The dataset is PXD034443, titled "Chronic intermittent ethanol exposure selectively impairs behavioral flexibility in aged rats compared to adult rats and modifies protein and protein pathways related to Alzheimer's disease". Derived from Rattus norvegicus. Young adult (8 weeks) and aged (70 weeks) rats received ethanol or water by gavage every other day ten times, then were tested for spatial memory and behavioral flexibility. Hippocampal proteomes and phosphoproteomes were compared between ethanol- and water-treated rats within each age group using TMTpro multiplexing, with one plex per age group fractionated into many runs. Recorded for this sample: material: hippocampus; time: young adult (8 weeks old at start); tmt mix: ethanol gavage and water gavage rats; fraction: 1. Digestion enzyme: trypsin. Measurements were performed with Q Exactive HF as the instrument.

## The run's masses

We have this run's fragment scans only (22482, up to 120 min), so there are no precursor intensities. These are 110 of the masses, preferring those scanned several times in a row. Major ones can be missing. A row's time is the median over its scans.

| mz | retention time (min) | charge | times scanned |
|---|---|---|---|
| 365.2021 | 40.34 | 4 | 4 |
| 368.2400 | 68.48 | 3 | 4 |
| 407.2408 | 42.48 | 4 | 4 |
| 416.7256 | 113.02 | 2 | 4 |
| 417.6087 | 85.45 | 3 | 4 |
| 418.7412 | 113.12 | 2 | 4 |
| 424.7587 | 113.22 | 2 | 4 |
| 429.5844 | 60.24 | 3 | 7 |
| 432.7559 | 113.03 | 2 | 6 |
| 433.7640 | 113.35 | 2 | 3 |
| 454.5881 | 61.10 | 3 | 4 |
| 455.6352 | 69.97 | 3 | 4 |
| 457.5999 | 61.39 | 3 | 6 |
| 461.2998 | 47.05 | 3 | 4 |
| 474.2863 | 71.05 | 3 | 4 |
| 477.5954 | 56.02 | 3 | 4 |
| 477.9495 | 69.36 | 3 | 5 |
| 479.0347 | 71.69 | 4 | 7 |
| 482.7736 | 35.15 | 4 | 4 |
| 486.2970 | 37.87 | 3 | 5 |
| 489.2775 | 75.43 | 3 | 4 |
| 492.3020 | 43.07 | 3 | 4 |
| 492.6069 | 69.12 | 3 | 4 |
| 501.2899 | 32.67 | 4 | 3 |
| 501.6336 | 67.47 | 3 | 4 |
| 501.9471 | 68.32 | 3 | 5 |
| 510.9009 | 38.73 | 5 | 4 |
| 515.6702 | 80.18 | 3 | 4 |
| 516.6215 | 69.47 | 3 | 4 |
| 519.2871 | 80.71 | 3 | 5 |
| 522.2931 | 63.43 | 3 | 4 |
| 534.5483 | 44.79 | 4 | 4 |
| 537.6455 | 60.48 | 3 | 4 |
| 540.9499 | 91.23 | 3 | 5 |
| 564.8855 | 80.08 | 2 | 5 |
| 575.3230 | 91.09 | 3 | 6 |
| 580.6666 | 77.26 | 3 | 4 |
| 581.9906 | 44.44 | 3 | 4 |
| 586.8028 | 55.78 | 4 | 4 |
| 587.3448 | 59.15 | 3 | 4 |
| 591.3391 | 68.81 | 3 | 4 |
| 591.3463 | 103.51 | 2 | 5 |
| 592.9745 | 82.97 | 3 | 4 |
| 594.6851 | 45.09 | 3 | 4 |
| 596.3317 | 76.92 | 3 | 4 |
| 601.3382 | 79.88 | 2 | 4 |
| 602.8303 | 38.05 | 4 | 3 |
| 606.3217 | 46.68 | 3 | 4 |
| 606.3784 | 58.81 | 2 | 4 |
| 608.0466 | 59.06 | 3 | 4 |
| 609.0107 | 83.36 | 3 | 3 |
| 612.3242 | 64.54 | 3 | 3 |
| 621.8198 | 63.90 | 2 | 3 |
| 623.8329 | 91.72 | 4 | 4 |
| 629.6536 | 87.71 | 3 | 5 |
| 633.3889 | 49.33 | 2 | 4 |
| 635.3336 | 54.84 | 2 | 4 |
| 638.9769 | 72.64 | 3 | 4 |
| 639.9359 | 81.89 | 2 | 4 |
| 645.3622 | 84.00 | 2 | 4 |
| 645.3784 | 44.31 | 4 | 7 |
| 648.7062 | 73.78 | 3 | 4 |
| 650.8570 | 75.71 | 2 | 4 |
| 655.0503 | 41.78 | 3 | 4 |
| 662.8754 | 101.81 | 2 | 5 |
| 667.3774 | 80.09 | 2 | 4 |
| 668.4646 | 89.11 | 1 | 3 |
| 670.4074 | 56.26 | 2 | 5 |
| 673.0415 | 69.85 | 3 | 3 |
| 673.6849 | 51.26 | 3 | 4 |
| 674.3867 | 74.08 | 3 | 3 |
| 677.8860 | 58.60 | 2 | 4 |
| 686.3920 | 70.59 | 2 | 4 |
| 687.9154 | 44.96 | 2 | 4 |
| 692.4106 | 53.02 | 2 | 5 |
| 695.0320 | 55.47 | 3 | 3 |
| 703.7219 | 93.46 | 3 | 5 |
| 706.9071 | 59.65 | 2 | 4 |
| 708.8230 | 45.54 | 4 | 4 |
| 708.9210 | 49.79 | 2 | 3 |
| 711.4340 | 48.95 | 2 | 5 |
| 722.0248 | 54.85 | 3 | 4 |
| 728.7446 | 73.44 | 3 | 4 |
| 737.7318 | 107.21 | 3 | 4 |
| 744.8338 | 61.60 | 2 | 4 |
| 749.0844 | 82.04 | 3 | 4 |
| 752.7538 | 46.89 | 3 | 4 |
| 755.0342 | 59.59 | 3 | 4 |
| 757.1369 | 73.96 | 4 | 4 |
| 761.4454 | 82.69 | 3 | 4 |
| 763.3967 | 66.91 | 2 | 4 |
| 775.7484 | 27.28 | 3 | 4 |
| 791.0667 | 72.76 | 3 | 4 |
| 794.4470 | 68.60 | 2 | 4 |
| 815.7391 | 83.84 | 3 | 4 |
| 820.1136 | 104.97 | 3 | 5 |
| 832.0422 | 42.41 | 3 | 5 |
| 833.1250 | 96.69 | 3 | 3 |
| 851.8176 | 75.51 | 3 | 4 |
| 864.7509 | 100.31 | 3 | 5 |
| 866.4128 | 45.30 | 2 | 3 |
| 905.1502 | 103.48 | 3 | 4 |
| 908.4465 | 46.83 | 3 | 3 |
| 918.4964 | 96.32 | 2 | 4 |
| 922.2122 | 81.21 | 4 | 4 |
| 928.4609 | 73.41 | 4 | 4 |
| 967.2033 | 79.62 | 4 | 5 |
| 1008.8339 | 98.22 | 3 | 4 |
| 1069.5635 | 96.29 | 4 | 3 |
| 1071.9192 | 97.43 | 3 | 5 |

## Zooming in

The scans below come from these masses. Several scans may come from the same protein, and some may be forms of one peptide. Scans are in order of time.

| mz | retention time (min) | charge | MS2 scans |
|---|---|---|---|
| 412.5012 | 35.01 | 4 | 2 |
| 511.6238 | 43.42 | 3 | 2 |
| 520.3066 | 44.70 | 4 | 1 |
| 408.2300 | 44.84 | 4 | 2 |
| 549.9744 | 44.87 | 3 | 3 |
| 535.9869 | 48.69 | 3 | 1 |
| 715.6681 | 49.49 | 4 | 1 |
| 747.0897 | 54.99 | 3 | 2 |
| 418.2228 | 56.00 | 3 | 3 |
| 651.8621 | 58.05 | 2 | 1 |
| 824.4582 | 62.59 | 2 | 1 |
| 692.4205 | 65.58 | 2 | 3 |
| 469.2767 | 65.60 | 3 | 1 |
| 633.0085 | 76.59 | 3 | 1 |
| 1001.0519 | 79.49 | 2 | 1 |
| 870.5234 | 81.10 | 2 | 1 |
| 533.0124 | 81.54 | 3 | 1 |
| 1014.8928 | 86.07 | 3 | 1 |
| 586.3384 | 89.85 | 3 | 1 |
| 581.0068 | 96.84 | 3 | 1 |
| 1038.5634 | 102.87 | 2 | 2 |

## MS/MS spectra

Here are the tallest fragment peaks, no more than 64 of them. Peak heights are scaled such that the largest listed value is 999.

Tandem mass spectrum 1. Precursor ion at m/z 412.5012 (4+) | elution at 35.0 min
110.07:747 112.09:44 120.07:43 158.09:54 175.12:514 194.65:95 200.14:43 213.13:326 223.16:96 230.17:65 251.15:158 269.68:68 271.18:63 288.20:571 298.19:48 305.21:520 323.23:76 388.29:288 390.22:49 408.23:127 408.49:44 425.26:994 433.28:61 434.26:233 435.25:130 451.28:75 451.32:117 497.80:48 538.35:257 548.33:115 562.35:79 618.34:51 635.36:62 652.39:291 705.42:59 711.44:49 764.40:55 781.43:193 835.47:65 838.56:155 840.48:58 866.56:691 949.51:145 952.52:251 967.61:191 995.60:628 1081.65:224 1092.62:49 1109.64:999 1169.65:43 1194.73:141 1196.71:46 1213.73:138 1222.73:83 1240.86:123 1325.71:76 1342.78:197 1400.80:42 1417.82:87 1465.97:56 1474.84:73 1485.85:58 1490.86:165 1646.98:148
Assigned peaks: y1 +R at 175.12 | y2 +L at 288.20 | y3 +H at 425.26 | y3++ at 213.13 | y4 +I at 538.35 | y4++ at 269.68 | y5 +N at 652.39 | y6 +E at 781.43 | y7 +K[TMTpro] at 1213.73 | b1 +[TMTpro]-E at 434.26 | b2 +K[TMTpro] at 866.56 | b3 +E at 995.60 | b4 +N at 1109.64 | b5 +I at 1222.73 | y1-NH3 at 158.09 | y2-NH3 at 271.18 | y3-NH3 at 408.23 | y5-NH3 at 635.36 | y6-NH3 at 764.40 | y7-NH3 at 1196.71 | b4-NH3 at 1092.62 | a2 at 838.56 | a3 at 967.61 | a4 at 1081.65 | a5 at 1194.73 | parent at 1646.98 | int IH-CO at 223.16 | int IH at 251.15 | int K[TMTpro]E at 562.35 | Imm-H at 110.07 | Imm-R-NH3 at 112.09 | intact tag at 305.21
Call: [TMTpro]-EK[TMTpro]ENIHLR
Confidence: 99%

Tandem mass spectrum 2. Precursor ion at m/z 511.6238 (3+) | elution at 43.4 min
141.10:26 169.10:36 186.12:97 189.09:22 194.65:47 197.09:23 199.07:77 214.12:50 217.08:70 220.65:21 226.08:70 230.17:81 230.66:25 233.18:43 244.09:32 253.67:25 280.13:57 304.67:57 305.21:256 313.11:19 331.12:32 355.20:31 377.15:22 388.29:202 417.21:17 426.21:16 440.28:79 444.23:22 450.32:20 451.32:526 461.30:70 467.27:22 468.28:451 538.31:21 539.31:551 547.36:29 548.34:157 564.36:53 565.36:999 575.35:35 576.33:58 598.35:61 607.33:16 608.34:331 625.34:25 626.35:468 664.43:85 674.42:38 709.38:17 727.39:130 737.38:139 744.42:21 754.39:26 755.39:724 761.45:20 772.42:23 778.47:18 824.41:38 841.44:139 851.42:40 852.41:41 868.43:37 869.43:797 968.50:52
Assigned peaks: y1 +K[TMTpro] at 451.32 | y2 +N at 565.36 | y3 +V at 664.43 | y4 +N at 778.47 | b1 +[TMTpro]-Y at 468.28 | b2 +A at 539.31 | b3 +S at 626.35 | b4 +E at 755.39 | b5 +N at 869.43 | b6 +V at 968.50 | y2-H2O at 547.36 | y2-NH3 at 548.34 | y4-NH3 at 761.45 | b3-H2O at 608.34 | b4-H2O at 737.38 | b5-H2O at 851.42 | b5-NH3 at 852.41 | a1 at 440.28 | a3 at 598.35 | a4 at 727.39 | a5 at 841.44 | int NV-CO at 186.12 | int SE-CO at 189.09 | int SE-H2O at 199.07 | int NV at 214.12 | int SE at 217.08 | int EN-H2O at 226.08 | int EN at 244.09 | int SEN-H2O at 313.11 | int SEN at 331.12 | intact tag at 305.21
Call: [TMTpro]-YASENVNK[TMTpro]
Confidence: 99%

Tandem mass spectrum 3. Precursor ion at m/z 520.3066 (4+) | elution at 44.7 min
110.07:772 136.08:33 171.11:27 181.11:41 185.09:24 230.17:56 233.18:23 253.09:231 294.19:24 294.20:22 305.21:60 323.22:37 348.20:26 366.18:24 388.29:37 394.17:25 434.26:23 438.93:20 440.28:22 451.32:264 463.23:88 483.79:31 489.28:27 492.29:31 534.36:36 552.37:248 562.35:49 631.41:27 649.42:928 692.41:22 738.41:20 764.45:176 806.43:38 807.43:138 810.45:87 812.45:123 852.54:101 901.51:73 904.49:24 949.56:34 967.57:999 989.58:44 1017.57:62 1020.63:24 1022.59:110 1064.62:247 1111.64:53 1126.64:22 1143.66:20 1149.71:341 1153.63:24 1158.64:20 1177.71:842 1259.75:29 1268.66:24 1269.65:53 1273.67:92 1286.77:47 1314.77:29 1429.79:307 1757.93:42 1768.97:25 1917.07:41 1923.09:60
Assigned peaks: y1 +K[TMTpro] at 451.32 | y2 +T at 552.37 | y3 +P at 649.42 | y4 +D at 764.45 | y5 +H at 901.51 | y7 +PL at 1111.64 | b2 +[TMTpro]-K[TMTpro]D at 852.54 | b3 +D at 967.57 | b4 +P at 1064.62 | b5 +L at 1177.71 | b6 +H at 1314.77 | b6+++ at 438.93 | b7 +D at 1429.79 | y2-H2O at 534.36 | y3-H2O at 631.41 | b3-H2O at 949.56 | a5 at 1149.71 | a6 at 1286.77 | int HD at 253.09 | int PLH at 348.20 | int LHD at 366.18 | int DPLH at 463.23 | Imm-H at 110.07 | intact tag at 305.21
Call: [TMTpro]-K[TMTpro]DDPLHDPTK[TMTpro]
Confidence: 99%

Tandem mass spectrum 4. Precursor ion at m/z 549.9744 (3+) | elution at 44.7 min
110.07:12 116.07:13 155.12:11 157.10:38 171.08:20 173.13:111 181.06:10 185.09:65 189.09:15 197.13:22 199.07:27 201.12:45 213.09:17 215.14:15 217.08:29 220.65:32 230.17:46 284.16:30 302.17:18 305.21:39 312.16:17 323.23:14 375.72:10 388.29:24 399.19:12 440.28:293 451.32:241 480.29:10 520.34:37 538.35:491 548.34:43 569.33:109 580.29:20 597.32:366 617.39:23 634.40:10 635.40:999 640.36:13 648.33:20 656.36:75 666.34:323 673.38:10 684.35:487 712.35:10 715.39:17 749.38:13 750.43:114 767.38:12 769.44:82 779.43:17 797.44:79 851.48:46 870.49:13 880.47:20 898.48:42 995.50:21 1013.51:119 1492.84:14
Assigned peaks: y1 +K[TMTpro] at 451.32 | y2 +S at 538.35 | y3 +P at 635.40 | y4 +D at 750.43 | y4++ at 375.72 | y5 +T at 851.48 | b2 +[TMTpro]-YE at 597.32 | b3 +S at 684.35 | b4 +L at 797.44 | b5 +T at 898.48 | b6 +D at 1013.51 | y2-H2O at 520.34 | y3-H2O at 617.39 | b3-H2O at 666.34 | b4-H2O at 779.43 | b5-H2O at 880.47 | b6-H2O at 995.50 | a1 at 440.28 | a2 at 569.33 | a3 at 656.36 | a4 at 769.44 | a5 at 870.49 | int PS-CO at 157.10 | int SL-CO at 173.13 | int PS at 185.09 | int ES-CO at 189.09 | int LT-H2O at 197.13 | int ES-H2O at 199.07 | int SL at 201.12 | int DP at 213.09 | int LT at 215.14 | int ES at 217.08 | int SLT-H2O at 284.16 | int SLT at 302.17 | intact tag at 305.21
Call: [TMTpro]-YESLTDPSK[TMTpro]
Confidence: 99%

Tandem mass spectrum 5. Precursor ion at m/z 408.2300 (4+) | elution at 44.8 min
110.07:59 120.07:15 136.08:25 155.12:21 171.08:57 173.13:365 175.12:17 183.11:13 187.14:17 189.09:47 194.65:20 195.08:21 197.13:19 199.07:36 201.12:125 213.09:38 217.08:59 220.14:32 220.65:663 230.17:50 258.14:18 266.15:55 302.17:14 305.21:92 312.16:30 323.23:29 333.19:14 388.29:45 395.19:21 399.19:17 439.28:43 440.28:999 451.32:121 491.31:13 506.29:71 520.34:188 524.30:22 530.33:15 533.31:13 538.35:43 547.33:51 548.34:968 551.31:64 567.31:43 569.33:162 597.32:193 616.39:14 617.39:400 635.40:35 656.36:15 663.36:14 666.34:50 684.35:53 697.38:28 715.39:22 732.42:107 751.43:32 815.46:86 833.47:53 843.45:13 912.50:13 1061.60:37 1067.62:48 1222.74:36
Assigned peaks: nothing assigned
Call: no reliable match

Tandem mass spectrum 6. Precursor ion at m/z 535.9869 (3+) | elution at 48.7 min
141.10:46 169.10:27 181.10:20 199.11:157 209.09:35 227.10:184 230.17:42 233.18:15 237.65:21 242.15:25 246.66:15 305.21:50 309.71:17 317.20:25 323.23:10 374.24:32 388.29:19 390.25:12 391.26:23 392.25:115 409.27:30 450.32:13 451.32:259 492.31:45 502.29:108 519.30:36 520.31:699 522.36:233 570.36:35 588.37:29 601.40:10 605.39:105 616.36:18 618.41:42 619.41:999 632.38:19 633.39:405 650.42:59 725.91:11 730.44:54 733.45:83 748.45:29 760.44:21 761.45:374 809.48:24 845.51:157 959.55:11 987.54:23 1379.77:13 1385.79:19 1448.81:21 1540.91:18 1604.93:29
Assigned peaks: y1 +K[TMTpro] at 451.32 | y2 +A at 522.36 | y3 +P at 619.41 | y4 +E at 748.45 | y5 +P at 845.51 | b1 +[TMTpro]-S at 392.25 | b2 +Q at 520.31 | b3 +L at 633.39 | b4 +Q at 761.45 | b6 +PE at 987.54 | y3-H2O at 601.40 | y4-H2O at 730.44 | b2-H2O at 502.29 | b3-NH3 at 616.36 | a2 at 492.31 | a3 at 605.39 | a4 at 733.45 | a6 at 959.55 | int PA-CO at 141.10 | int PA at 169.10 | int PE-CO at 199.11 | int PE-H2O at 209.09 | int PE at 227.10 | int QL at 242.15 | intact tag at 305.21
Call: [TMTpro]-SQLQPEPAK[TMTpro]
Confidence: 99%

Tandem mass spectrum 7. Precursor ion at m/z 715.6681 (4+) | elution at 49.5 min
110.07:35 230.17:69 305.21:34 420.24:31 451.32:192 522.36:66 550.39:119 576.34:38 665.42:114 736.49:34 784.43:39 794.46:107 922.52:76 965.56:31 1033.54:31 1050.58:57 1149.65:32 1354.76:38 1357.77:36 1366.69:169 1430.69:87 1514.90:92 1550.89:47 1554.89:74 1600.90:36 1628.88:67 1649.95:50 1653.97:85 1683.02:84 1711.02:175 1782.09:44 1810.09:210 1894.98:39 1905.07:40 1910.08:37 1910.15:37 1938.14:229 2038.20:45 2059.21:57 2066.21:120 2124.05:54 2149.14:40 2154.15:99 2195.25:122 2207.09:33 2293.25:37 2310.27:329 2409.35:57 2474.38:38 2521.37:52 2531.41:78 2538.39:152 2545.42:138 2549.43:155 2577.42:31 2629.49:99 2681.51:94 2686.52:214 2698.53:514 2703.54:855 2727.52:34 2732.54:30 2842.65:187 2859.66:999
Assigned peaks: y1 +K[TMTpro] at 451.32 | y2 +V at 550.39 | y3 +D at 665.42 | y4 +E at 794.46 | y5 +Q at 922.52 | y6 +Q at 1050.58 | y7 +V at 1149.65 | y13 at 2059.21 | b1 +[TMTpro]-D at 420.24 | b2 +R at 576.34 | b8 at 1514.90 | b10 +PV at 1711.02 | b11 +V at 1810.09 | b12 +Q at 1938.14 | b13 +Q at 2066.21 | b14 +E at 2195.25 | b15 +D at 2310.27 | b16 +V at 2409.35 | y6-NH3 at 1033.54 | b4-NH3 at 784.43 | b15-NH3 at 2293.25 | a10 at 1683.02 | a11 at 1782.09 | a12 at 1910.15 | a13 at 2038.20 | parent at 2859.66 | intact tag at 305.21
Call: [TMTpro]-DRPQPPSK[TMTpro]PVVQQEDVK[TMTpro]
Confidence: 99%

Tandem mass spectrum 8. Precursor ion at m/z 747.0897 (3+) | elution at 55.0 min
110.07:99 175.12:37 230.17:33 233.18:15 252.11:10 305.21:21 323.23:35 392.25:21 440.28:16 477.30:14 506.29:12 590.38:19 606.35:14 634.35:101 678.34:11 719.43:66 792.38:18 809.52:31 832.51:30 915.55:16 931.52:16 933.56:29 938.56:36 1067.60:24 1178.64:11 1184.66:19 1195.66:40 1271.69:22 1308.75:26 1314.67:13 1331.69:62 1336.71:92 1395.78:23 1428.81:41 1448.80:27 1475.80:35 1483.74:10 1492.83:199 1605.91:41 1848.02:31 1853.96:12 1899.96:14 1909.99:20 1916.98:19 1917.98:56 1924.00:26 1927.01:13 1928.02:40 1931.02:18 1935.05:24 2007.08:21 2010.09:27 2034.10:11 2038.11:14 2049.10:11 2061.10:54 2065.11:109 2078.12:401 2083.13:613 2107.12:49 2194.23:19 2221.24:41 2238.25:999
Assigned peaks: y1 +R at 175.12 | y4 +TTK[TMTpro] at 809.52 | y5 +E at 938.56 | y6 +E at 1067.60 | y7 +Q at 1195.66 | y8 +L at 1308.75 | y9 +S at 1395.78 | y10 +P at 1492.83 | y11 +L at 1605.91 | y14 +GGQ at 1848.02 | b1 +[TMTpro]-S at 392.25 | b3 +GG at 506.29 | b4 +Q at 634.35 | b7 +LPS at 931.52 | y7-NH3 at 1178.64 | y10-NH3 at 1475.80 | a4 at 606.35 | intact tag at 305.21
Call: [TMTpro]-SGGQLPSLQEETTK[TMTpro]R
Confidence: 99%

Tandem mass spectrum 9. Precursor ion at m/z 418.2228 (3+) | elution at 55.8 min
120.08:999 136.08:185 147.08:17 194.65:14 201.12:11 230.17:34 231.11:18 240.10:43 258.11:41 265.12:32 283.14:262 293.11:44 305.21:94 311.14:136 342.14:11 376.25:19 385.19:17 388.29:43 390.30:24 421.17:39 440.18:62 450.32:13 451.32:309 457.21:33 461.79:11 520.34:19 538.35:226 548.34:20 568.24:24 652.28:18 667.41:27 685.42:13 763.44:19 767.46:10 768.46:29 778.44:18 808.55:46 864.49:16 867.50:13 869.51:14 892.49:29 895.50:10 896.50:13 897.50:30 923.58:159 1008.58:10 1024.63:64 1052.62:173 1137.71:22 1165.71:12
Assigned peaks: y1 +K[TMTpro] at 451.32 | y2 +S at 538.35 | y3 +F at 685.42 | b2 +FY at 311.14 | b3 +E at 440.18 | b4 +Q at 568.24 | y2-H2O at 520.34 | y3-H2O at 667.41 | a2 at 283.14 | int EQ-H2O at 240.10 | int EQ at 258.11 | int YE-CO at 265.12 | int YE at 293.11 | int YEQ at 421.17 | Imm-F at 120.08 | Imm-Y at 136.08 | intact tag at 305.21
Call: FYEQFSK[TMTpro]
Confidence: 98%

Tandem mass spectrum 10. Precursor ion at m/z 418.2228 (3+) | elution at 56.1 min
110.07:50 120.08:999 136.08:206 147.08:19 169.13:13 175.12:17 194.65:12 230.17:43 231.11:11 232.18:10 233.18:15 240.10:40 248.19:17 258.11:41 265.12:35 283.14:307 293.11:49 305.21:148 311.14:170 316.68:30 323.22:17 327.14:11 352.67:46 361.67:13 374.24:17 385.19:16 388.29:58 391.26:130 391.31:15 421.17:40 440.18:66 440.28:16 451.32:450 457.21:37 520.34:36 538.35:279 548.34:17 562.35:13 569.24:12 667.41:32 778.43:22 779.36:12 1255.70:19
Same precursor as scan 9 and at about the same time. Recurring here: that scan's b2, b3, y1 and y2.
Assigned peaks: y1 +K[TMTpro] at 451.32 | y2 +S at 538.35 | b2 +FY at 311.14 | b3 +E at 440.18 | y2-H2O at 520.34 | y3-H2O at 667.41 | a2 at 283.14 | int EQ-H2O at 240.10 | int EQ at 258.11 | int YE-CO at 265.12 | int YE at 293.11 | int YEQ at 421.17 | Imm-F at 120.08 | Imm-Y at 136.08 | intact tag at 305.21
Call: FYEQFSK[TMTpro]
Confidence: 90%

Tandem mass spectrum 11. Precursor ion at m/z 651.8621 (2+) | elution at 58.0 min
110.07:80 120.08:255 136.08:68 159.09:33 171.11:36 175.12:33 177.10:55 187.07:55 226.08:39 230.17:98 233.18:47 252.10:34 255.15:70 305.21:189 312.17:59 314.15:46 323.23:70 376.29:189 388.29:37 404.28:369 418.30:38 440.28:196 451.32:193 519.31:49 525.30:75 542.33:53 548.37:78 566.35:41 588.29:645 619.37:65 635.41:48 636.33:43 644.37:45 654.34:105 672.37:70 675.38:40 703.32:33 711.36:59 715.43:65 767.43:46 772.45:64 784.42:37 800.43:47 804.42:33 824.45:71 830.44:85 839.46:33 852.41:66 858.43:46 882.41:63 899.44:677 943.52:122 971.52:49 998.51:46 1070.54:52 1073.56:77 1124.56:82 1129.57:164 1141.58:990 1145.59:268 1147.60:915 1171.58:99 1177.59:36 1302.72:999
Assigned peaks: y1 +R at 175.12 | y6 at 588.29 | y7 +D at 703.32 | y9 +PV at 899.44 | b1 +[TMTpro]-V at 404.28 | b4 +PVD at 715.43 | b5 +G at 772.45 | y2-NH3 at 255.15 | y3-NH3 at 312.17 | y9-NH3 at 882.41 | a1 at 376.29 | parent at 1302.72 | intact tag at 305.21
Call: [TMTpro]-VPVDGMAGPR
Confidence: 99%

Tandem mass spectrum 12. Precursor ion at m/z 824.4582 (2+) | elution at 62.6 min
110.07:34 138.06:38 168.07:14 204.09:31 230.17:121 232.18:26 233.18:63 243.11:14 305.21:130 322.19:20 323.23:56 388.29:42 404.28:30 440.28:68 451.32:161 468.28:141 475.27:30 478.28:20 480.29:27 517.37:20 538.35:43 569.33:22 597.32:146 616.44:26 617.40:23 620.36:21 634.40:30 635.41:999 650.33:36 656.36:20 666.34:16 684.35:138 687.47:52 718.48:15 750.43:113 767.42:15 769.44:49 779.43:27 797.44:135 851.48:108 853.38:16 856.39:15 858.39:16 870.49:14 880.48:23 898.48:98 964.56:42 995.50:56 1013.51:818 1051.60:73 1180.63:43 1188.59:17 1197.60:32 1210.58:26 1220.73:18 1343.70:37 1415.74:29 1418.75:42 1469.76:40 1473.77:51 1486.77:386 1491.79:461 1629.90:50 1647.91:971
Same neutral mass as scan 4, at another charge, but 18 min later. The peaks in common include scan 4's b4, b5, b6, y1, y2, y3, y4 and y5.
Assigned peaks: y1 +K[TMTpro] at 451.32 | y2 +S at 538.35 | y3 +P at 635.41 | y4 +D at 750.43 | y5 +T at 851.48 | y6 +L at 964.56 | y7 +S at 1051.60 | b1 +[TMTpro]-Y at 468.28 | b2 +E at 597.32 | b3 +S at 684.35 | b4 +L at 797.44 | b5 +T at 898.48 | b6 +D at 1013.51 | b8 +PS at 1197.60 | y3-H2O at 617.40 | b3-H2O at 666.34 | b4-H2O at 779.43 | b5-H2O at 880.48 | b6-H2O at 995.50 | a1 at 440.28 | a2 at 569.33 | a3 at 656.36 | a4 at 769.44 | a5 at 870.49 | parent at 1647.91 | intact tag at 305.21
Call: [TMTpro]-YESLTDPSK[TMTpro]
Confidence: 99%

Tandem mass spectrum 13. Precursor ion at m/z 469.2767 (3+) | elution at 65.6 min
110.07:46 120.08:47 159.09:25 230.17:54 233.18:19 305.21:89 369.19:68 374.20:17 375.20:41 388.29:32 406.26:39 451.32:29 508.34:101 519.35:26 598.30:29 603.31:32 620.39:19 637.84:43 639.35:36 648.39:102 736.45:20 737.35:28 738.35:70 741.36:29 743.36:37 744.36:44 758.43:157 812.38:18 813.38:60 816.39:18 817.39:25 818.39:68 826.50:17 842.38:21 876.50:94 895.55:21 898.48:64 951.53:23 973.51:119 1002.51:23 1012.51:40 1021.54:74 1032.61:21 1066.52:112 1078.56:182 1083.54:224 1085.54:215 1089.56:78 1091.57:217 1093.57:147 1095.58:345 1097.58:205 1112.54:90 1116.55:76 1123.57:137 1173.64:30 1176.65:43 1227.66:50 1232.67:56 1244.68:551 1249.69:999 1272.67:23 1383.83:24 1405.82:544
Assigned peaks: y1 +K[TMTpro] at 451.32 | y2 +G at 508.34 | y4 +LD[Cation:Na] at 758.43 | b1 +[TMTpro]-T at 406.26 | b2 +I at 519.35 | b3 +E at 648.39 | b5 +LD[Cation:Na] at 898.48 | a3 at 620.39 | parent at 1405.82 | intact tag at 305.21
Call: [TMTpro]-TIELDGK[TMTpro] + a sodium ion in place of a proton (+21.982 Da) (site open)
Confidence: 40%

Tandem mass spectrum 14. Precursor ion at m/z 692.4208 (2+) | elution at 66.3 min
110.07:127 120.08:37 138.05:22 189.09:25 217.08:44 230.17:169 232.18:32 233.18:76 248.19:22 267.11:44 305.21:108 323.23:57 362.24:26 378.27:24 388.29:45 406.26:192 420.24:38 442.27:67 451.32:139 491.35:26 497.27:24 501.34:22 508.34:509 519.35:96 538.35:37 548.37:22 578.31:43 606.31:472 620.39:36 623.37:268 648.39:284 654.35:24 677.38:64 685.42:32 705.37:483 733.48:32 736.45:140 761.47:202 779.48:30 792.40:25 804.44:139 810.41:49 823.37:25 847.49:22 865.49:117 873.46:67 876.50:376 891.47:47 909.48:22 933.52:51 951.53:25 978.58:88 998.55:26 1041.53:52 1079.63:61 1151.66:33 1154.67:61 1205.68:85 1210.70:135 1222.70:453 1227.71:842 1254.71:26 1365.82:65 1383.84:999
Assigned peaks: y1 +K[TMTpro] at 451.32 | y2 +G at 508.34 | y3 +D at 623.37 | y4 +L at 736.45 | y5 +E at 865.49 | y6 +I at 978.58 | b1 +[TMTpro]-T at 406.26 | b2 +I at 519.35 | b3 +E at 648.39 | b4 +L at 761.47 | b5 +D at 876.50 | b6 +G at 933.52 | y5-H2O at 847.49 | b2-H2O at 501.34 | a1 at 378.27 | a2 at 491.35 | a3 at 620.39 | a4 at 733.48 | parent at 1383.84 | intact tag at 305.21
Call: [TMTpro]-TIELDGK[TMTpro]
Confidence: 90%
Alternatives: [TMTpro]-TLEIDGK[TMTpro] - 5%
The sequence fits with Ile and with Leu.

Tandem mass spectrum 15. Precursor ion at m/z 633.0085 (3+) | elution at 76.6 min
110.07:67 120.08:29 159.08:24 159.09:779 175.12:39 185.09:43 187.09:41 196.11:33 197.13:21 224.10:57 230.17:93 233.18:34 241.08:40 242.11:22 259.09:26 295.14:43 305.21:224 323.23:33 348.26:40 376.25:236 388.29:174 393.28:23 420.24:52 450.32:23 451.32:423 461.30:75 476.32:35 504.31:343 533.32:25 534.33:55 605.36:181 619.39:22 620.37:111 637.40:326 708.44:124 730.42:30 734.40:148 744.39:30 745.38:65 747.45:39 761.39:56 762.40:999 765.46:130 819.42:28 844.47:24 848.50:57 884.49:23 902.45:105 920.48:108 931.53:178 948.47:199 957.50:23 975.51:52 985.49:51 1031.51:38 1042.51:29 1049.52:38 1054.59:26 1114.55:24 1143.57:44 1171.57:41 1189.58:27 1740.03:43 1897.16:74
Assigned peaks: y1 +K[TMTpro] at 451.32 | y2 +W at 637.40 | y3 +A at 708.44 | y4 +G at 765.46 | y5 +T[Dehydrated] at 848.50 | y10++ at 761.39 | b1 +[TMTpro]-A at 376.25 | b2 +Q at 504.31 | b4 +EE at 762.40 | b5 +W at 948.47 | b6 +T at 1049.52 | b8 +T[Dehydrated]G at 1189.58 | y2-H2O at 619.39 | y2-NH3 at 620.37 | y4-H2O at 747.45 | y6-H2O at 931.53 | b4-H2O at 744.39 | b6-H2O at 1031.51 | b7-H2O at 1114.55 | b8-H2O at 1171.57 | a1 at 348.26 | a2 at 476.32 | a3 at 605.36 | a4 at 734.40 | a5 at 920.48 | int TT[Dehydrated] at 185.09 | int TT[Dehydrated]G-H2O at 224.10 | int EE-H2O at 241.08 | int TT[Dehydrated]G at 242.11 | int EE at 259.09 | Imm-W at 159.09 | intact tag at 305.21
Call: [TMTpro]-AQEEWTT[Dehydrated]GAWK[TMTpro]
Confidence: 90%

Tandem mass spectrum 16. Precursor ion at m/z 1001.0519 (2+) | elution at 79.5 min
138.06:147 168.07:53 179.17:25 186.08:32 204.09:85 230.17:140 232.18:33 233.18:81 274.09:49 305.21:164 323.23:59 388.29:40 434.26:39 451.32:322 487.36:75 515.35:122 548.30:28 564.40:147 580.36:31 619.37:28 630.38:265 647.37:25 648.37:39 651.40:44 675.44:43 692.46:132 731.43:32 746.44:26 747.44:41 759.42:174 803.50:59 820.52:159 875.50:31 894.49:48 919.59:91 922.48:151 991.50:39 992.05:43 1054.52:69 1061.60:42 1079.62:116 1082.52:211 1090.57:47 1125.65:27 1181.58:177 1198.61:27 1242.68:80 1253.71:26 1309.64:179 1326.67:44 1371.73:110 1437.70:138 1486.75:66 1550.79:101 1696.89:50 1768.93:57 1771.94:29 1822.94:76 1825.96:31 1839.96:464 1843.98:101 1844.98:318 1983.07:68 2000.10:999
Assigned peaks: y1 +K[TMTpro] at 451.32 | y2 +L at 564.40 | y3 +Q at 692.46 | y4 +Q at 820.52 | y5 +V at 919.59 | y6 +C[Carbamidomethyl] at 1079.62 | y7 +Y at 1242.68 | y8 +E at 1371.73 | y9 +D at 1486.75 | b2 +[TMTpro]-PI at 515.35 | b3 +D at 630.38 | b4 +E at 759.42 | b5 +Y at 922.48 | b6 +C[Carbamidomethyl] at 1082.52 | b7 +V at 1181.58 | b8 +Q at 1309.64 | b9 +Q at 1437.70 | b10 +L at 1550.79 | y3-NH3 at 675.44 | y4-NH3 at 803.50 | a2 at 487.36 | a4 at 731.43 | a5 at 894.49 | a6 at 1054.52 | parent-H2O++ at 992.05 | intact tag at 305.21
Call: [TMTpro]-PIDEYC[Carbamidomethyl]VQQLK[TMTpro]
Confidence: 99%

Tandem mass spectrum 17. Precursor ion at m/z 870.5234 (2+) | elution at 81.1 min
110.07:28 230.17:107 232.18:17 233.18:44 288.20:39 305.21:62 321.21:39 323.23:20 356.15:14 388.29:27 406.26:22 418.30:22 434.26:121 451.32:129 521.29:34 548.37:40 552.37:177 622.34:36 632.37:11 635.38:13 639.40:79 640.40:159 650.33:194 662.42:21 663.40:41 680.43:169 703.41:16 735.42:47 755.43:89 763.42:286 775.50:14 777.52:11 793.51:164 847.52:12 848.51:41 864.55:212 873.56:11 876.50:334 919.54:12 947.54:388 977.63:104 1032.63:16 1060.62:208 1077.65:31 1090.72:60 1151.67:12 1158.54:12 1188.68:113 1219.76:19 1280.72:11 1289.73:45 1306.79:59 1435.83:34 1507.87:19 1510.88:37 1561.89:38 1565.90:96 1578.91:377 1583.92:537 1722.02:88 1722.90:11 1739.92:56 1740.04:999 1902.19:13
Assigned peaks: y1 +K[TMTpro] at 451.32 | y2 +T at 552.37 | y3 +Q at 680.43 | y4 +L at 793.51 | y5 +A at 864.55 | y6 +L at 977.63 | y7 +L at 1090.72 | y8 +E at 1219.76 | y9 +S at 1306.79 | b1 +[TMTpro]-E at 434.26 | b2 +S at 521.29 | b3 +E at 650.33 | b4 +L at 763.42 | b5 +L at 876.50 | b6 +A at 947.54 | b7 +L at 1060.62 | b8 +Q at 1188.68 | b9 +T at 1289.73 | y3-H2O at 662.42 | y3-NH3 at 663.40 | y4-H2O at 775.50 | y5-NH3 at 847.52 | a1 at 406.26 | a3 at 622.34 | a4 at 735.42 | a5 at 848.51 | a6 at 919.54 | a7 at 1032.63 | parent at 1740.04 | intact tag at 305.21
Call: [TMTpro]-ESELLALQTK[TMTpro]
Confidence: 99%

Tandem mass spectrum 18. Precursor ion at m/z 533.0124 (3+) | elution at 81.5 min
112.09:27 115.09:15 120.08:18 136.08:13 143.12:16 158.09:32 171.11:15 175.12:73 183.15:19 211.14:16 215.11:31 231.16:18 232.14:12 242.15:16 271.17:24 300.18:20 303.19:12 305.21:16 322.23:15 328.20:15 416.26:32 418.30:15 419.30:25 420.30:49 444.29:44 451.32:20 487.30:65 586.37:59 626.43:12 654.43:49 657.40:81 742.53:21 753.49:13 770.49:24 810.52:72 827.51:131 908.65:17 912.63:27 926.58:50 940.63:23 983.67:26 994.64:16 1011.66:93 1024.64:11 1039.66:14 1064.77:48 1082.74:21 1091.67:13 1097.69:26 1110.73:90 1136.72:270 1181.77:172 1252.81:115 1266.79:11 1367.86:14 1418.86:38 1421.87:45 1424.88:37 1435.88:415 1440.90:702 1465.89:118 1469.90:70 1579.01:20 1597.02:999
Assigned peaks: y1 +R at 175.12 | y2 +G at 232.14 | y4 +AL at 416.26 | y5 +A at 487.30 | y6 +V at 586.37 | y7 +A at 657.40 | y8 +L at 770.49 | y9 +G at 827.51 | y10 +V at 926.58 | y11 +L at 1039.66 | y12 +P at 1136.72 | b1++ +[TMTpro]-R at 231.16 | b6 at 940.63 | b7 +A at 1011.66 | b8 +V at 1110.73 | b9 +A at 1181.77 | b10 +A at 1252.81 | y1-NH3 at 158.09 | y2-NH3 at 215.11 | y3-NH3 at 328.20 | b2-NH3++ at 271.17 | b3-NH3 at 654.43 | b4-NH3 at 753.49 | b5-NH3 at 810.52 | b7-NH3 at 994.64 | a6 at 912.63 | a7 at 983.67 | a8 at 1082.74 | parent at 1597.02 | int GLA at 242.15 | Imm-R-NH3 at 112.09 | intact tag at 305.21
Call: [TMTpro]-RPLVGLAVAALGR
Confidence: 99%

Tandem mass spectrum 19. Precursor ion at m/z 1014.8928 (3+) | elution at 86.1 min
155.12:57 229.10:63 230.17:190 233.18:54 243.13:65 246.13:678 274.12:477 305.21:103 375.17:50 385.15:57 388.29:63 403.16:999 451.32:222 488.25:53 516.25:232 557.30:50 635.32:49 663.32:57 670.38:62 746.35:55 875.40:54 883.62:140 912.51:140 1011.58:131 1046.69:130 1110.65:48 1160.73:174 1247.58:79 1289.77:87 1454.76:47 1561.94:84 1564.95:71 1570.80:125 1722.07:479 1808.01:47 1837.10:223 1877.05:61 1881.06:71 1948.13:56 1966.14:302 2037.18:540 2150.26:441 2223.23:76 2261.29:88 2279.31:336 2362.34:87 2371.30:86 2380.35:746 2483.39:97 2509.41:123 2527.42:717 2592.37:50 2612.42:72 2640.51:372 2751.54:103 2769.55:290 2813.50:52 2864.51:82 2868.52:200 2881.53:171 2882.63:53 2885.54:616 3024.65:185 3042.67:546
Assigned peaks: y1 +K[TMTpro] at 451.32 | y2 +K[TMTpro] at 883.62 | y3 +Y at 1046.69 | y4 +N at 1160.73 | y5 +E at 1289.77 | y6 +K[TMTpro] at 1722.07 | y7 +D at 1837.10 | y8 +E at 1966.14 | y9 +A at 2037.18 | y10 +L at 2150.26 | y11 +E at 2279.31 | y12 +T at 2380.35 | y13 +F at 2527.42 | y14 +L at 2640.51 | y15 +E at 2769.55 | y16 +L at 2882.63 | b2 +C[Carbamidomethyl]L at 274.12 | b3 +E at 403.16 | b4 +L at 516.25 | b5 +F at 663.32 | b16 at 2592.37 | y8-H2O at 1948.13 | y11-H2O at 2261.29 | y12-H2O at 2362.34 | y13-H2O at 2509.41 | y15-H2O at 2751.54 | b3-H2O at 385.15 | b6-H2O at 746.35 | b7-H2O at 875.40 | a2 at 246.13 | a3 at 375.17 | a4 at 488.25 | a5 at 635.32 | parent at 3042.67 | int LE at 243.13 | intact tag at 305.21
Call: C[Carbamidomethyl]LELFTELAEDK[TMTpro]ENYK[TMTpro]K[TMTpro]
Confidence: 99%

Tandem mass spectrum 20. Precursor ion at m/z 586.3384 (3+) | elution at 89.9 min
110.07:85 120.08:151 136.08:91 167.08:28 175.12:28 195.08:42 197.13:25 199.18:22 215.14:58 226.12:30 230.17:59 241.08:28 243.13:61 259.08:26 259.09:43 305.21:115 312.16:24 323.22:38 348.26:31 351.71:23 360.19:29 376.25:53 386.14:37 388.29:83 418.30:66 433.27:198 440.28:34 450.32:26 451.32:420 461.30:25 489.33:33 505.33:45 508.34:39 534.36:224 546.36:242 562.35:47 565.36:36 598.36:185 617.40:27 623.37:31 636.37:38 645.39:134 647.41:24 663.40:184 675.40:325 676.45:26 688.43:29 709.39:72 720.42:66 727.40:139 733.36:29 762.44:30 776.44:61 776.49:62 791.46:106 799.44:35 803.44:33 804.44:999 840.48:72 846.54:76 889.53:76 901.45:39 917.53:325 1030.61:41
Assigned peaks: y1 +K[TMTpro] at 451.32 | y2 +M[Oxidation] at 598.36 | y3 +E at 727.40 | y4 +L at 840.48 | b1 +[TMTpro]-Q at 433.27 | b2 +L at 546.36 | b3 +E at 675.40 | b4 +E at 804.44 | b5 +I at 917.53 | b6 +L at 1030.61 | y2-CH4SO at 534.36 | y3-CH4SO at 663.40 | y3-H2O at 709.39 | y4-CH4SO at 776.49 | a3 at 647.41 | a4 at 776.44 | a5 at 889.53 | int LE-CO at 215.14 | int EE-H2O at 241.08 | int LE at 243.13 | int EE at 259.09 | intact tag at 305.21
Call: [TMTpro]-QLEEILEM[Oxidation]K[TMTpro]
Confidence: 99%

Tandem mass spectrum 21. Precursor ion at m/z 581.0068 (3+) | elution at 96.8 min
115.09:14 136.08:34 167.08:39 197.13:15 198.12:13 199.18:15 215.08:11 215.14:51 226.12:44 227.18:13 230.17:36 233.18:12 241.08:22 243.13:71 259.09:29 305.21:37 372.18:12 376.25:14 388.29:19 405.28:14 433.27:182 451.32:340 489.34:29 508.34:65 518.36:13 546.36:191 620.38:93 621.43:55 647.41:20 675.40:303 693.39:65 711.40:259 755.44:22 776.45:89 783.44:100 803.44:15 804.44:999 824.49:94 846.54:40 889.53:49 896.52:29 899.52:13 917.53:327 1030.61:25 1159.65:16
Compared with scan 20, the neutral mass is about 15.99 Da lighter. The peaks in common include scan 20's b1, b2, b3, b4, b5, b6 and y1. Moved by the same mass: that scan's y3 to 711.40, y4 to 824.49.
Assigned peaks: y1 +K[TMTpro] at 451.32 | y3 +EM at 711.40 | y4 +L at 824.49 | b1 +[TMTpro]-Q at 433.27 | b2 +L at 546.36 | b3 +E at 675.40 | b4 +E at 804.44 | b5 +I at 917.53 | b6 +L at 1030.61 | b7 +E at 1159.65 | y3-H2O at 693.39 | b5-H2O at 899.52 | a1 at 405.28 | a2 at 518.36 | a3 at 647.41 | a4 at 776.45 | a5 at 889.53 | int IL-CO at 199.18 | int LE-CO at 215.14 | int IL at 227.18 | int EE-H2O at 241.08 | int LE at 243.13 | int EE at 259.09 | int LEE at 372.18 | intact tag at 305.21
Call: [TMTpro]-QLEEILEMK[TMTpro]
Confidence: 99%

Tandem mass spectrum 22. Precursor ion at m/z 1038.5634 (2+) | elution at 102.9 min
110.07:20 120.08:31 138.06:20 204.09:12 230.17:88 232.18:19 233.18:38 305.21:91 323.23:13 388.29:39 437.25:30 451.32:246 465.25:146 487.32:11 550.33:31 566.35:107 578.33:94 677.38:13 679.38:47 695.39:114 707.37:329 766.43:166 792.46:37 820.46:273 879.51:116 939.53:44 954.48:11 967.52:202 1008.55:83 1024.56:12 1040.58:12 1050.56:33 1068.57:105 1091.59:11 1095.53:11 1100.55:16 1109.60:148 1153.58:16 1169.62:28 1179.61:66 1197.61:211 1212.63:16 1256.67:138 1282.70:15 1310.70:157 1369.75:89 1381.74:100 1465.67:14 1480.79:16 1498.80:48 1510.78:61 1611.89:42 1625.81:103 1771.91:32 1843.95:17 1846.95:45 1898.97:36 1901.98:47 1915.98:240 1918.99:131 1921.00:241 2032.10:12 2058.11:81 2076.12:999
Assigned peaks: y1 +K[TMTpro] at 451.32 | y2 +D at 566.35 | y3 +E at 695.39 | y4 +A at 766.43 | y5 +L at 879.51 | y6 +E at 1008.55 | y7 +T at 1109.60 | y8 +F at 1256.67 | y9 +L at 1369.75 | y10 +E at 1498.80 | y11 +L at 1611.89 | b1 +[TMTpro]-C[Carbamidomethyl] at 465.25 | b2 +L at 578.33 | b3 +E at 707.37 | b4 +L at 820.46 | b5 +F at 967.52 | b6 +T at 1068.57 | b7 +E at 1197.61 | b8 +L at 1310.70 | b9 +A at 1381.74 | b10 +E at 1510.78 | b11 +D at 1625.81 | y3-H2O at 677.38 | y7-H2O at 1091.59 | y10-H2O at 1480.79 | b6-H2O at 1050.56 | b7-H2O at 1179.61 | a1 at 437.25 | a2 at 550.33 | a3 at 679.38 | a4 at 792.46 | a5 at 939.53 | a6 at 1040.58 | a7 at 1169.62 | a8 at 1282.70 | parent at 2076.12 | Imm-F at 120.08 | intact tag at 305.21
Call: [TMTpro]-C[Carbamidomethyl]LELFTELAEDK[TMTpro]
Confidence: 99%

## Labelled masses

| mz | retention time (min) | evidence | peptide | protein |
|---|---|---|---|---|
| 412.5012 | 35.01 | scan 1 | [TMTpro]-EK[TMTpro]ENIHLR | Erc2 |
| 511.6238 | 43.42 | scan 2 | [TMTpro]-YASENVNK[TMTpro] | Rab1A (or a close relative) |
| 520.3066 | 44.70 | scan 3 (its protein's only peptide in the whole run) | [TMTpro]-K[TMTpro]DDPLHDPTK[TMTpro] | Shisa9 (rests on one peptide) |
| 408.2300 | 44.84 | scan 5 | not assigned | - |
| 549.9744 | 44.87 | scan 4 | [TMTpro]-YESLTDPSK[TMTpro] | Hsp90aa1 (or a close relative) |
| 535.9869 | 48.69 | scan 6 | [TMTpro]-SQLQPEPAK[TMTpro] | Erc2 |
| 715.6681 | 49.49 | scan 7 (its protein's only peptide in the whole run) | [TMTpro]-DRPQPPSK[TMTpro]PVVQQEDVK[TMTpro] | Sdk2 (rests on one peptide) |
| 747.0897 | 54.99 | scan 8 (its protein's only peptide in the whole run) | [TMTpro]-SGGQLPSLQEETTK[TMTpro]R | Fam171a1 (rests on one peptide) |
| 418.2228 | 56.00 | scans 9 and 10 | FYEQFSK[TMTpro] | Hsp90aa1 |
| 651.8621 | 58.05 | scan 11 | [TMTpro]-VPVDGMAGPR | Guk1 |
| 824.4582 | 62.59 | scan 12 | [TMTpro]-YESLTDPSK[TMTpro] | Hsp90aa1 (or a close relative) |
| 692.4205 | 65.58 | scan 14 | [TMTpro]-TIELDGK[TMTpro] | Rab1A (or a close relative) |
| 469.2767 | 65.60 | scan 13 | [TMTpro]-TIELDGK[TMTpro] + a sodium ion in place of a proton (+21.982 Da) (site open) (only a guess) | Rab1A (or a close relative), if the peptide is right |
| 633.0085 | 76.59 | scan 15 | [TMTpro]-AQEEWTT[Dehydrated]GAWK[TMTpro] | Scamp5 |
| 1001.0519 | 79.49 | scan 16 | [TMTpro]-PIDEYC[Carbamidomethyl]VQQLK[TMTpro] | Hsp90aa1 (or a close relative) |
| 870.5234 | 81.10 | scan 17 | [TMTpro]-ESELLALQTK[TMTpro] | Erc2 |
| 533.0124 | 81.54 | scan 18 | [TMTpro]-RPLVGLAVAALGR | Guk1 |
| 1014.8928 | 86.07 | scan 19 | C[Carbamidomethyl]LELFTELAEDK[TMTpro]ENYK[TMTpro]K[TMTpro] | Hsp90aa1 |
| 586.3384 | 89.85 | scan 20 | [TMTpro]-QLEEILEM[Oxidation]K[TMTpro] | Erc2 |
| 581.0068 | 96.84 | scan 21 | [TMTpro]-QLEEILEMK[TMTpro] | Erc2 |
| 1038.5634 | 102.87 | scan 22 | [TMTpro]-C[Carbamidomethyl]LELFTELAEDK[TMTpro] | Hsp90aa1 |

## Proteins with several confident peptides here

- Scans 1, 6, 17, 20 and 21: 4 peptides of ERC protein 2 (Erc2, Q8K3M6). These scans cover residues 350-357, 364-372, 447-456 and 847-855 of its 957 residues.
- Scans 2 and 14: 2 peptides of Ras-related protein Rab-1A (Rab1A, Q6NYB7). These scans cover residues 52-58 and 112-119 of its 205 residues. Each could also come from a close relative. Scan 13 may belong here too.
- Scans 4, 9, 10, 12, 16, 19 and 22: 5 peptides of Heat shock protein HSP 90-alpha (Hsp90aa1, P82995). These scans cover residues 61-69, 421-444 and 525-535 of its 733 residues. 2 of the peptides could also come from a close relative.
- Scans 11 and 18: 2 peptides of Guanylate kinase (Guk1, A6HEY0). These scans cover residues 4-26 of its 219 residues.